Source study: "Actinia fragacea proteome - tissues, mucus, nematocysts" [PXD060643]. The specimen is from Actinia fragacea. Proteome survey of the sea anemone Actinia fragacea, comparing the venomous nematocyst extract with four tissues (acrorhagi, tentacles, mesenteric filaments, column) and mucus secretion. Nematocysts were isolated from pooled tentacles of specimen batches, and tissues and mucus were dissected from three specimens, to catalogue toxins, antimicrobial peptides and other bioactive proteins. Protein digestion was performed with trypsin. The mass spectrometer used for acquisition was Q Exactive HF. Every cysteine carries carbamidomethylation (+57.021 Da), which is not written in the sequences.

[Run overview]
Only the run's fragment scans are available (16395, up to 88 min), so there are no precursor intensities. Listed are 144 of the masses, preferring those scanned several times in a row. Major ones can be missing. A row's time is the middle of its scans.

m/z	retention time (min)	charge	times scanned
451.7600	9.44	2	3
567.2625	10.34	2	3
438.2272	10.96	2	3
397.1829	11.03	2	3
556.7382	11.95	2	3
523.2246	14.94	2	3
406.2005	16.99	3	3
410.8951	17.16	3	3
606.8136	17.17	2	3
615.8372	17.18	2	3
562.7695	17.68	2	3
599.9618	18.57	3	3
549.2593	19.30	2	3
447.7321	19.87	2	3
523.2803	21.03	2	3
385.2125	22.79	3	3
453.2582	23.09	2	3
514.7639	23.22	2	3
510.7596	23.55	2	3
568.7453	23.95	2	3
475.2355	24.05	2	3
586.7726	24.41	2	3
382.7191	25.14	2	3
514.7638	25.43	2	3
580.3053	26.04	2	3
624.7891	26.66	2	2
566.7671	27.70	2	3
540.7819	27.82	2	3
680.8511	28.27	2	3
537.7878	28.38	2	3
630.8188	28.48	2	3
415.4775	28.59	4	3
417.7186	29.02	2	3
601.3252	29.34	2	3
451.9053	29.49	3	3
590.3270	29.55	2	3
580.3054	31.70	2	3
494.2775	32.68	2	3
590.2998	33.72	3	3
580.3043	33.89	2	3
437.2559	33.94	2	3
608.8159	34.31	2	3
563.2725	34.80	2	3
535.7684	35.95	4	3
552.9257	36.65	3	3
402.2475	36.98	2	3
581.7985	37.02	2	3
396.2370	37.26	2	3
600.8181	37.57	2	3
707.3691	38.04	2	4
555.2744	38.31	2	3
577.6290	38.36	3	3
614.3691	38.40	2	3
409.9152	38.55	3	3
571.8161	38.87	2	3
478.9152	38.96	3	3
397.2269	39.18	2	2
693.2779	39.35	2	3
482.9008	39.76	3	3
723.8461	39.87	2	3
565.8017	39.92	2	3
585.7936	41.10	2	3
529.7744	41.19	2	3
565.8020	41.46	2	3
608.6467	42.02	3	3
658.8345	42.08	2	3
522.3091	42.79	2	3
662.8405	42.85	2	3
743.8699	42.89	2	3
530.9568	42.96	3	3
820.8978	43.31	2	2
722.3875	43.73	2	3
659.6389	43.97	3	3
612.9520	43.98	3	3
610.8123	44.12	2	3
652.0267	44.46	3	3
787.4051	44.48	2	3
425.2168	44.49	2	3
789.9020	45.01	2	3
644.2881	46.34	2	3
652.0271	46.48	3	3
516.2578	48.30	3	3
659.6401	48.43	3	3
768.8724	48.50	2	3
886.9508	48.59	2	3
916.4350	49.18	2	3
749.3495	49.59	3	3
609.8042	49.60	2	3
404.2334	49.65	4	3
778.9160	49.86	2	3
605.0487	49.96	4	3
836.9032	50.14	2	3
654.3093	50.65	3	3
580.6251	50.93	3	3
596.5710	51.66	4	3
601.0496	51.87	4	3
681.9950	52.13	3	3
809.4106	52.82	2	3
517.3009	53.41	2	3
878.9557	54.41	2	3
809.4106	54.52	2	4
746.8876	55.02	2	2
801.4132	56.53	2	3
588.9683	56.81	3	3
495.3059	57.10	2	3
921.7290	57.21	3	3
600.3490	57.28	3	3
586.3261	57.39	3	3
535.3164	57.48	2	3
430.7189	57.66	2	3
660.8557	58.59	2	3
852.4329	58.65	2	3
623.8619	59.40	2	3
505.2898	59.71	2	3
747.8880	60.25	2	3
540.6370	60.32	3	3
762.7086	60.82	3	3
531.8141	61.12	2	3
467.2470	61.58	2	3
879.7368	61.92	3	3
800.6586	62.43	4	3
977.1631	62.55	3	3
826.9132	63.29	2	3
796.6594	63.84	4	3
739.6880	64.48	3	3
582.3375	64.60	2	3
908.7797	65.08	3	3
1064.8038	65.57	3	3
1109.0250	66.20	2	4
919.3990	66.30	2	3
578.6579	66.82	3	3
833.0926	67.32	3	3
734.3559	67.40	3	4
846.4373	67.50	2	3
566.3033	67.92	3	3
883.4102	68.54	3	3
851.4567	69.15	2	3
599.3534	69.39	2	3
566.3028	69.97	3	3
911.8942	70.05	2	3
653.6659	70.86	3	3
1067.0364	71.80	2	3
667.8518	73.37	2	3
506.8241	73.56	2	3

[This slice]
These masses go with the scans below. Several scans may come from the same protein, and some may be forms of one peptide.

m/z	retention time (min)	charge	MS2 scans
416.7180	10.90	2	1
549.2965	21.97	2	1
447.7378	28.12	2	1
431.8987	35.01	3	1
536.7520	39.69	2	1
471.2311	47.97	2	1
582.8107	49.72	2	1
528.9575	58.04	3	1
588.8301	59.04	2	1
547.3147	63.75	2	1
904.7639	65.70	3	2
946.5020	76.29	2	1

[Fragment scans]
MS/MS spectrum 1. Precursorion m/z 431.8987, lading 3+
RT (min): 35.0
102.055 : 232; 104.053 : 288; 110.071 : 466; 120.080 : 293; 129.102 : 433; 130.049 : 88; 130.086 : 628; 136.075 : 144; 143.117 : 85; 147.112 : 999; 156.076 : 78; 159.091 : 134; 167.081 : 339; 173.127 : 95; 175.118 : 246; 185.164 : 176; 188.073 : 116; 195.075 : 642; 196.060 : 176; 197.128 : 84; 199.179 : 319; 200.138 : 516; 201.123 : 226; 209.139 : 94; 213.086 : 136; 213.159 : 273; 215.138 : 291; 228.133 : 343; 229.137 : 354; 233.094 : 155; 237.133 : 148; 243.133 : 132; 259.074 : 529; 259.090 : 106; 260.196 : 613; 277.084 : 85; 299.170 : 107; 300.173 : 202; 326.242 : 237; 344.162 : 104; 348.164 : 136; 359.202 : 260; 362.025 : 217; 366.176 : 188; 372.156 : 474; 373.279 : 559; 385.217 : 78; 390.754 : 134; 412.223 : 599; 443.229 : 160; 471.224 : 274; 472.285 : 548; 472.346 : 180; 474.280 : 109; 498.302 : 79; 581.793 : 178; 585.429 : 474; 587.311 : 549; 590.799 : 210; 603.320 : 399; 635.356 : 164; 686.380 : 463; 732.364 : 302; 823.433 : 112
Suggested sequence: LEEVHVDIPSR 0.99
Source protein: Lipoxygenase homology domain-containing protein 1-like (LOC116308302, A0A6P8J4E4, Actinia tenebrosa)
Matched peaks: 175.118 = y1 | 359.202 = y3 | 472.285 = y4 | 587.311 = y5 | 686.380 = y6 | 823.433 = y7 | 412.223 = y7++ | 590.799 = y10++ | 243.133 = b2 | 228.133 = y4-NH3++ | 581.793 = y10-H2O++ | 215.138 = a2 | 348.164 = EVH-H2O internal | 366.176 = EVH internal | 102.055 = imm(E) | 110.071 = imm(H)

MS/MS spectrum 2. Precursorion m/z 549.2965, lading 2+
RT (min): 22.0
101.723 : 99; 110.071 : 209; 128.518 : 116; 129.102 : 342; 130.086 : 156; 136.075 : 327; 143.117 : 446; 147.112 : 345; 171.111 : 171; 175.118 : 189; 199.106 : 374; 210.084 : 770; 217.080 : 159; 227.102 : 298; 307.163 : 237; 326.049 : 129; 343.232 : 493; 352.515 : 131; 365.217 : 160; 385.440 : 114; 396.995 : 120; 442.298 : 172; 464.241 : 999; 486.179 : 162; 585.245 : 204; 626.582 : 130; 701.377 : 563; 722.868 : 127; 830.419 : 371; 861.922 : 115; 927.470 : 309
Suggested sequence: AVPEGSDVPVK 0.99
Source protein: Nicotinamide phosphoribosyltransferase (LOC116308254, A0A6P8J4D9, Actinia tenebrosa)
Matched peaks: 147.112 = y1 | 343.232 = y3 | 442.298 = y4 | 701.377 = y7 | 830.419 = y8 | 927.470 = y9 | 464.241 = y9++ | 171.111 = b2 | 129.102 = y1-H2O | 130.086 = y1-NH3 | 143.117 = a2 | 199.106 = PE-CO internal | 227.102 = PE internal | 486.179 = PEGSD internal | 585.245 = PEGSDV internal

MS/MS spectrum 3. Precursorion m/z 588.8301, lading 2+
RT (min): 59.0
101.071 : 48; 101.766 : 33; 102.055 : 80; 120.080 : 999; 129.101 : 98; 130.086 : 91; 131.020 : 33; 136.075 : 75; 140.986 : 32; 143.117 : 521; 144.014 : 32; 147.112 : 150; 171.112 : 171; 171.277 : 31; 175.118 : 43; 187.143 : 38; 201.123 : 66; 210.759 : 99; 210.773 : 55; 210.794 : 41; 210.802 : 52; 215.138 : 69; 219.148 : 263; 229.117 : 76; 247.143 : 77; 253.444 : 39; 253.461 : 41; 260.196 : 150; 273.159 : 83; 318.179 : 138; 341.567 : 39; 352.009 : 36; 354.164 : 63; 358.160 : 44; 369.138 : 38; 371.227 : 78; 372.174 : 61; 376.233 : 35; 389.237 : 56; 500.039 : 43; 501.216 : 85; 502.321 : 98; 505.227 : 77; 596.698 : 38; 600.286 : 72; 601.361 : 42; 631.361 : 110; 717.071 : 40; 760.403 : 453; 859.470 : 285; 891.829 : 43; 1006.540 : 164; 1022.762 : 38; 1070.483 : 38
Suggested sequence: GLFVEEIEIK 0.99
Source protein: Lipoxygenase homology domain-containing protein 1-like (LOC116308302, A0A6P8J4E4, Actinia tenebrosa)
Matched peaks: 147.112 = y1 | 260.196 = y2 | 389.237 = y3 | 502.321 = y4 | 631.361 = y5 | 760.403 = y6 | 859.470 = y7 | 1006.540 = y8 | 171.112 = b2 | 318.179 = b3 | 129.101 = y1-H2O | 130.086 = y1-NH3 | 371.227 = y3-H2O | 143.117 = a2 | 201.123 = VE-CO internal | 219.148 = FV-CO internal | 229.117 = VE internal | 247.143 = FV internal | 354.164 = EEI-H2O internal | 358.160 = VEE internal | 372.174 = EEI internal | 501.216 = EEIE internal | 505.227 = FVEE internal | 102.055 = imm(E) | 120.080 = imm(F)

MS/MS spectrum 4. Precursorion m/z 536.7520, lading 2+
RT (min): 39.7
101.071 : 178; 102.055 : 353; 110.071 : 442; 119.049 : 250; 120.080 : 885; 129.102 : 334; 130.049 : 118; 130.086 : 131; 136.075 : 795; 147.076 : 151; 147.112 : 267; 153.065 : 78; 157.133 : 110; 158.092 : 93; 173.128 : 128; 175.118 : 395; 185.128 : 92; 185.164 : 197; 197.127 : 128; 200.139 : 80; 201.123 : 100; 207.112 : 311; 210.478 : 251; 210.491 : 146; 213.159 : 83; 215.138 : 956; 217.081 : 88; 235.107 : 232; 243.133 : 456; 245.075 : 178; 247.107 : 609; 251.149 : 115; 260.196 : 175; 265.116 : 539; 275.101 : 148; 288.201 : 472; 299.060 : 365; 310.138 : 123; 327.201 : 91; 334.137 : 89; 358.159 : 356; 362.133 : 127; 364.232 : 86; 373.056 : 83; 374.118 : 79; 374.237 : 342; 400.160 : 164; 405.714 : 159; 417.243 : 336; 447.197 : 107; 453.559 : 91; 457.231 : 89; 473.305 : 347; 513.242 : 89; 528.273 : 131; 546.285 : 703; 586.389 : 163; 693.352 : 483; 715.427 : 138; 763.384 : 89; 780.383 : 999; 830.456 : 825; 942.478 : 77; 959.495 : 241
Suggested sequence: EYSFEEIR 0.99
Source protein: Nicotinamide phosphoribosyltransferase (LOC116308254, A0A6P8J4D9, Actinia tenebrosa)
Matched peaks: 175.118 = y1 | 288.201 = y2 | 417.243 = y3 | 546.285 = y4 | 693.352 = y5 | 780.383 = y6 | 158.092 = y1-NH3 | 528.273 = y4-H2O | 275.101 = b2-H2O | 362.133 = b3-H2O | 102.055 = a1 | 265.116 = a2 | 120.080 = imm(F) | 136.075 = imm(Y)

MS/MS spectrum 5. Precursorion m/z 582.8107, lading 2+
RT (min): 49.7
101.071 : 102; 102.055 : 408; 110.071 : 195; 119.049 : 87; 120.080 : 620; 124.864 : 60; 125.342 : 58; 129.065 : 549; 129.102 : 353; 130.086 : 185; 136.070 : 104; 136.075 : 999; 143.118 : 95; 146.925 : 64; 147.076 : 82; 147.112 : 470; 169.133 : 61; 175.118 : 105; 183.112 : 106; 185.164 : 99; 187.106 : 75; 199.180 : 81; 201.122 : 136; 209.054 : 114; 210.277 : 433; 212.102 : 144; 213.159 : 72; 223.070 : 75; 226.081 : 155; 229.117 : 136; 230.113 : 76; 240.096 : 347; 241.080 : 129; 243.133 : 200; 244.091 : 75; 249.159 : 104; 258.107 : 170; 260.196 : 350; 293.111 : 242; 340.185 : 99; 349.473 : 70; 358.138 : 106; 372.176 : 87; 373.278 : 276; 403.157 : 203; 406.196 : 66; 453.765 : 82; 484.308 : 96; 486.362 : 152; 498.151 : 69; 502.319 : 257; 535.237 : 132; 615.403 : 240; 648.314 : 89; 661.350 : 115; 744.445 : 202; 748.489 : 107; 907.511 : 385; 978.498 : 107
Suggested sequence: EQYEIELLK 0.99
Source protein: Trichohyalin-like isoform X1 (LOC116302387, A0A6P8IMB6, Actinia tenebrosa)
Matched peaks: 147.112 = y1 | 260.196 = y2 | 373.278 = y3 | 502.319 = y4 | 615.403 = y5 | 744.445 = y6 | 907.511 = y7 | 258.107 = b2 | 129.102 = y1-H2O | 130.086 = y1-NH3 | 484.308 = y4-H2O | 240.096 = b2-H2O | 241.080 = b2-NH3 | 403.157 = b3-H2O | 102.055 = a1 | 230.113 = a2 | 243.133 = EI internal | 293.111 = YE internal | 372.176 = EIE internal | 406.196 = YEI internal | 535.237 = YEIE internal | 101.071 = imm(Q) | 136.075 = imm(Y)

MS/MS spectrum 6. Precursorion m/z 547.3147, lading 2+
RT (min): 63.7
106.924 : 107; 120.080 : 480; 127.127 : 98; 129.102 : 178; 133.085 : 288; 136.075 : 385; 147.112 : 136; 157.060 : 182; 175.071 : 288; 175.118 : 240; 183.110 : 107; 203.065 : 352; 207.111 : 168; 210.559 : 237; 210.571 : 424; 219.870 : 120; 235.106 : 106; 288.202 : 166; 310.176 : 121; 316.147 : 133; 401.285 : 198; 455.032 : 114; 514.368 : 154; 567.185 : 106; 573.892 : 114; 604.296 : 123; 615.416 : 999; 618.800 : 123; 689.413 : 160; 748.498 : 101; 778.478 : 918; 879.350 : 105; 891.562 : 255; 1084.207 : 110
Suggested sequence: SDLYTILLR 0.99
Source protein: Lipoxygenase homology domain-containing protein 1-like (LOC116308302, A0A6P8J4E4, Actinia tenebrosa)
Matched peaks: 175.118 = y1 | 288.202 = y2 | 401.285 = y3 | 514.368 = y4 | 615.416 = y5 | 778.478 = y6 | 891.562 = y7 | 203.065 = b2 | 316.147 = b3 | 175.071 = a2 | 136.075 = imm(Y)

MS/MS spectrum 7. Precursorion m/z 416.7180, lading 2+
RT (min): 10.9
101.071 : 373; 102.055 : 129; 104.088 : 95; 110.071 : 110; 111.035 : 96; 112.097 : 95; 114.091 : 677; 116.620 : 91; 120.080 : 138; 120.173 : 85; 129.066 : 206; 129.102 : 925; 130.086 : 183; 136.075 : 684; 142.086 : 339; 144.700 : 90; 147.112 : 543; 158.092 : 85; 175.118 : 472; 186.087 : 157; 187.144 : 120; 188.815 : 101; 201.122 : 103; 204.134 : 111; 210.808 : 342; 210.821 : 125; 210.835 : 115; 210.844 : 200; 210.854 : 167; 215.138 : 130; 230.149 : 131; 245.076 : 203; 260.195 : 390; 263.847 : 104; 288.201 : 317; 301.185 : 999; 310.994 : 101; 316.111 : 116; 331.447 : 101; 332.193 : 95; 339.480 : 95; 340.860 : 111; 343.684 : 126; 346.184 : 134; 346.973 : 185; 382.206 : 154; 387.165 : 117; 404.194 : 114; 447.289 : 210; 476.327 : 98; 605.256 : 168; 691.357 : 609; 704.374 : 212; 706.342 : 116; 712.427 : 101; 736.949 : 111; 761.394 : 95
Suggested sequence: AGQFQPGK 0.98
Source protein: Trichohyalin-like isoform X1 (LOC116302387, A0A6P8IMB6, Actinia tenebrosa)
Matched peaks: 147.112 = y1 | 204.134 = y2 | 301.185 = y3 | 704.374 = y6 | 761.394 = y7 | 129.066 = b2 | 404.194 = b4 | 129.102 = y1-H2O | 130.086 = y1-NH3 | 387.165 = b4-NH3 | 101.071 = a2 | 120.080 = imm(F)

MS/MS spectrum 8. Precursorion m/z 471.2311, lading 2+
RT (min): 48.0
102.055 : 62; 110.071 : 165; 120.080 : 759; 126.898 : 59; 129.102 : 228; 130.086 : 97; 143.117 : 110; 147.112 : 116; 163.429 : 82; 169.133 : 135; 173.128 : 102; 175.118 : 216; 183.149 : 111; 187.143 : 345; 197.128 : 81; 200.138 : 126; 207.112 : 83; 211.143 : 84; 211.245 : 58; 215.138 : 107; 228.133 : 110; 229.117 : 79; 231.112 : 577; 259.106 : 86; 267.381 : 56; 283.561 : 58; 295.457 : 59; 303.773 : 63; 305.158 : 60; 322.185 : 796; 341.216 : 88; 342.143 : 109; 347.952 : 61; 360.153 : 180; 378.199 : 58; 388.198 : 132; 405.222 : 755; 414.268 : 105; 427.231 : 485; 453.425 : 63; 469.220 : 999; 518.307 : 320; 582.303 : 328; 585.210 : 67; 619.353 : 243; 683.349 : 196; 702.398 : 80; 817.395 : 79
Suggested sequence: NSGTIM[Oxidation]FR 0.98
Source protein: MICOS complex subunit MIC60 (LOC116307369, A0A6P8J1K4, Actinia tenebrosa)
Matched peaks: 175.118 = y1 | 322.185 = y2 | 469.220 = y3 | 582.303 = y4 | 683.349 = y5 | 360.153 = b4 | 305.158 = y2-NH3 | 405.222 = y3-CH4SO | 518.307 = y4-CH4SO | 619.353 = y5-CH4SO | 187.143 = TI-CO internal | 197.128 = TI-H2O internal | 215.138 = TI internal | 120.080 = imm(F)

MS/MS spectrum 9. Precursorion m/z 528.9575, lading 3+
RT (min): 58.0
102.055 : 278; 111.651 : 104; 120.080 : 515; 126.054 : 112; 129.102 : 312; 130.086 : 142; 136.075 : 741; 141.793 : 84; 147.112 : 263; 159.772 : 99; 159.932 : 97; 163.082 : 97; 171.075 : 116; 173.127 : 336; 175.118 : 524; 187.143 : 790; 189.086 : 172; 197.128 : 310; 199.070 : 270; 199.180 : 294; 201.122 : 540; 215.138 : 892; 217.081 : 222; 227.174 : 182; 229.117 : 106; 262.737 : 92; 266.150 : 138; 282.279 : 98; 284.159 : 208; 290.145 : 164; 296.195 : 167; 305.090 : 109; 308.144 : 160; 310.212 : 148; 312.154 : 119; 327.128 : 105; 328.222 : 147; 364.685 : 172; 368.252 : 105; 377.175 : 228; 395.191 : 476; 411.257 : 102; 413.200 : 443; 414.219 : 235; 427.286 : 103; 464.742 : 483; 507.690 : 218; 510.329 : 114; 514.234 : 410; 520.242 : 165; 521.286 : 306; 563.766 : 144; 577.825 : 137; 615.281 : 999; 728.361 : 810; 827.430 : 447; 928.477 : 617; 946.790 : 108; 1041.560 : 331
Suggested sequence: ESITLLTVITHSDR 0.99
Source protein: Uncharacterized protein LOC116304716 (LOC116304716, A0A6P8ITL4, Actinia tenebrosa)
Matched peaks: 175.118 = y1 | 290.145 = y2 | 377.175 = y3 | 514.234 = y4 | 615.281 = y5 | 308.144 = y5++ | 728.361 = y6 | 364.685 = y6++ | 827.430 = y7 | 414.219 = y7++ | 928.477 = y8 | 464.742 = y8++ | 1041.560 = y9 | 521.286 = y9++ | 577.825 = y10++ | 217.081 = b2 | 199.070 = b2-H2O | 312.154 = b3-H2O | 413.200 = b4-H2O | 102.055 = a1 | 189.086 = a2 | 173.127 = SI-CO internal | 187.143 = IT-CO internal | 197.128 = IT-H2O internal | 199.180 = LL-CO internal | 201.122 = SI internal | 215.138 = IT internal | 227.174 = LL internal | 310.212 = ITL-H2O internal | 328.222 = ITL internal | 427.286 = LLTV internal

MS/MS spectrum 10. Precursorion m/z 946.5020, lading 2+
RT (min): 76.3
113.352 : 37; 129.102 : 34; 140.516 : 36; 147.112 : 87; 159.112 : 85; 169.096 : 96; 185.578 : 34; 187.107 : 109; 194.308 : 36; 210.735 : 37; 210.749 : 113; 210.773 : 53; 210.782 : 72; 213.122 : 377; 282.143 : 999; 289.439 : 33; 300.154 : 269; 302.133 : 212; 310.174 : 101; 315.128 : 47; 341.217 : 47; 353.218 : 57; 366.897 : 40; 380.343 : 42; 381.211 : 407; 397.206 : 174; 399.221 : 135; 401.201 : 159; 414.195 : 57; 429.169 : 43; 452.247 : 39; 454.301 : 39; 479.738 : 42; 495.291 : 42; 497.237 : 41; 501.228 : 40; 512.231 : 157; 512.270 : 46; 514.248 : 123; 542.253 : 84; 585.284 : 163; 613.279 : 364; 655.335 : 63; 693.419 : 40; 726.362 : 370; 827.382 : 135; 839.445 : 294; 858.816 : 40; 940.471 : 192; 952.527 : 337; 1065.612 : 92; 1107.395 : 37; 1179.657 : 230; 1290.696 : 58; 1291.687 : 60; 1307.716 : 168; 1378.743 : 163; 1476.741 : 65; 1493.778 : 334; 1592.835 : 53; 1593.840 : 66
Suggested sequence: [Acetyl]-AVSVDAQNILLLTDSYK 0.99
Source protein: Nicotinamide phosphoribosyltransferase (LOC116308254, A0A6P8J4D9, Actinia tenebrosa)
Matched peaks: 147.112 = y1 | 310.174 = y2 | 397.206 = y3 | 512.231 = y4 | 613.279 = y5 | 726.362 = y6 | 839.445 = y7 | 952.527 = y8 | 1065.612 = y9 | 1179.657 = y10 | 1307.716 = y11 | 1378.743 = y12 | 1493.778 = y13 | 1592.835 = y14 | 213.122 = b2 | 300.154 = b3 | 399.221 = b4 | 514.248 = b5 | 585.284 = b6 | 827.382 = b8 | 940.471 = b9 | 129.102 = y1-H2O | 1290.696 = y11-NH3 | 1476.741 = y13-NH3 | 282.143 = b3-H2O | 381.211 = b4-H2O | 159.112 = VS-CO internal | 169.096 = VS-H2O internal | 187.107 = VS internal | 302.133 = SVD internal | 315.128 = DAQ internal | 341.217 = NIL internal | 401.201 = VSVD internal | 414.195 = VDAQ internal | 429.169 = DAQN internal | 454.301 = NILL internal | 1593.840 = y14 isotope

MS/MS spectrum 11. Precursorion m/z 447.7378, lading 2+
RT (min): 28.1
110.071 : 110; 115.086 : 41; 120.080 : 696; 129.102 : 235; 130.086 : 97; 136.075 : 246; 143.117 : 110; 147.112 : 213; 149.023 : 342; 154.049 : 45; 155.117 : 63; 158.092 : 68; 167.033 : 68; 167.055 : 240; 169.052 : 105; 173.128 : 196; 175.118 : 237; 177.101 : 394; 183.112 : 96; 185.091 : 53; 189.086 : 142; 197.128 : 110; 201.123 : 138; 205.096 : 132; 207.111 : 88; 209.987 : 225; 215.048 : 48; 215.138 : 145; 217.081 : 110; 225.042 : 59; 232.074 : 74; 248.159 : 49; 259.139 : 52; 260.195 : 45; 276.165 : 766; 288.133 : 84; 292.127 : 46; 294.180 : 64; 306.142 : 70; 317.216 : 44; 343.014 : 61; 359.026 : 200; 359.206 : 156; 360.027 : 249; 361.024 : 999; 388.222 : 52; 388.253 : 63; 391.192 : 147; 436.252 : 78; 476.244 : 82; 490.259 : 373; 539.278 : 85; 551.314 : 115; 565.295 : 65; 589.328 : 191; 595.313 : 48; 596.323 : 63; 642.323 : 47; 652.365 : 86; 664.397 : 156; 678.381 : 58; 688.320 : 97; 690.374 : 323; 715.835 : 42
Suggested sequence: GFTVVDTR 0.99
Source protein: Uncharacterized protein LOC116304716 (LOC116304716, A0A6P8ITL4, Actinia tenebrosa)
Matched peaks: 175.118 = y1 | 276.165 = y2 | 391.192 = y3 | 490.259 = y4 | 589.328 = y5 | 690.374 = y6 | 205.096 = b2 | 306.142 = b3 | 158.092 = y1-NH3 | 259.139 = y2-NH3 | 288.133 = b3-H2O | 177.101 = a2 | 120.080 = imm(F)

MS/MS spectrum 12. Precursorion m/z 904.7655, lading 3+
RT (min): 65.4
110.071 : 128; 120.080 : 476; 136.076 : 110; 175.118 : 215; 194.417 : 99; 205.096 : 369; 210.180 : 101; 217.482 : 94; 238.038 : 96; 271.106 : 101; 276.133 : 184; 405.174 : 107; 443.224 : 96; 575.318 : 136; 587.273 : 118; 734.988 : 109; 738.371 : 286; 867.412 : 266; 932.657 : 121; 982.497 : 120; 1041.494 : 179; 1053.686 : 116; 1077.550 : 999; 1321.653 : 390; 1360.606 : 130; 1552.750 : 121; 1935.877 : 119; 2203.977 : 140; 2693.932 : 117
Suggested sequence: FGAENIEVYHAEFQPLEYTVAER 0.90
Source protein: thioredoxin-disulfide reductase (NADPH) (LOC116305390, A0A6P8IYX5, Actinia tenebrosa)
Matched peaks: 175.118 = y1 | 575.318 = y5 | 738.371 = y6 | 867.412 = y7 | 1077.550 = y9 | 1552.750 = y13 | 205.096 = b2 | 276.133 = b3 | 405.174 = b4 | 1360.606 = b12 | 110.071 = imm(H) | 120.080 = imm(F) | 136.076 = imm(Y)

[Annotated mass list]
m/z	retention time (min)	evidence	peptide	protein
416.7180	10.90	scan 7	AGQFQPGK	Trichohyalin-like isoform X1 (A0A6P8IMB6)
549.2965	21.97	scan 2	AVPEGSDVPVK	Nicotinamide phosphoribosyltransferase (A0A6P8J4D9)
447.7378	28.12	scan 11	GFTVVDTR	Uncharacterized protein LOC116304716 (A0A6P8ITL4)
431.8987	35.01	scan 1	LEEVHVDIPSR	Lipoxygenase homology domain-containing protein 1-like (A0A6P8J4E4)
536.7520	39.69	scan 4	EYSFEEIR	Nicotinamide phosphoribosyltransferase (A0A6P8J4D9)
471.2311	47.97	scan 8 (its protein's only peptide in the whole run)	NSGTIM[Oxidation]FR	MICOS complex subunit MIC60 (A0A6P8J1K4) (rests on one peptide)
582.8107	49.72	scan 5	EQYEIELLK	Trichohyalin-like isoform X1 (A0A6P8IMB6)
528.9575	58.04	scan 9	ESITLLTVITHSDR	Uncharacterized protein LOC116304716 (A0A6P8ITL4)
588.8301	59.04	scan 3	GLFVEEIEIK	Lipoxygenase homology domain-containing protein 1-like (A0A6P8J4E4)
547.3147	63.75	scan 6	SDLYTILLR	Lipoxygenase homology domain-containing protein 1-like (A0A6P8J4E4)
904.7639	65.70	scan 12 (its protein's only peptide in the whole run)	FGAENIEVYHAEFQPLEYTVAER	thioredoxin-disulfide reductase (NADPH) (A0A6P8IYX5) (rests on one peptide)
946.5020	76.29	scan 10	[Acetyl]-AVSVDAQNILLLTDSYK	Nicotinamide phosphoribosyltransferase (A0A6P8J4D9)

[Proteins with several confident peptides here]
- Scans 1, 3 and 6: 3 peptides of Lipoxygenase homology domain-containing protein 1-like (LOC116308302, A0A6P8J4E4, Actinia tenebrosa). These scans cover residues 892-901, 1062-1070 and 1633-1643 of its 2472 residues.
- Scans 2, 4 and 10: 3 peptides of Nicotinamide phosphoribosyltransferase (LOC116308254, A0A6P8J4D9, Actinia tenebrosa). These scans cover residues 2-18, 107-117 and 452-459 of its 475 residues.
- Scans 5 and 7: 2 peptides of Trichohyalin-like isoform X1 (LOC116302387, A0A6P8IMB6, Actinia tenebrosa). These scans cover residues 1013-1020 and 1626-1634 of its 2645 residues.
- Scans 9 and 11: 2 peptides of Uncharacterized protein LOC116304716 (LOC116304716, A0A6P8ITL4, Actinia tenebrosa). These scans cover residues 102-109 and 199-212 of its 323 residues.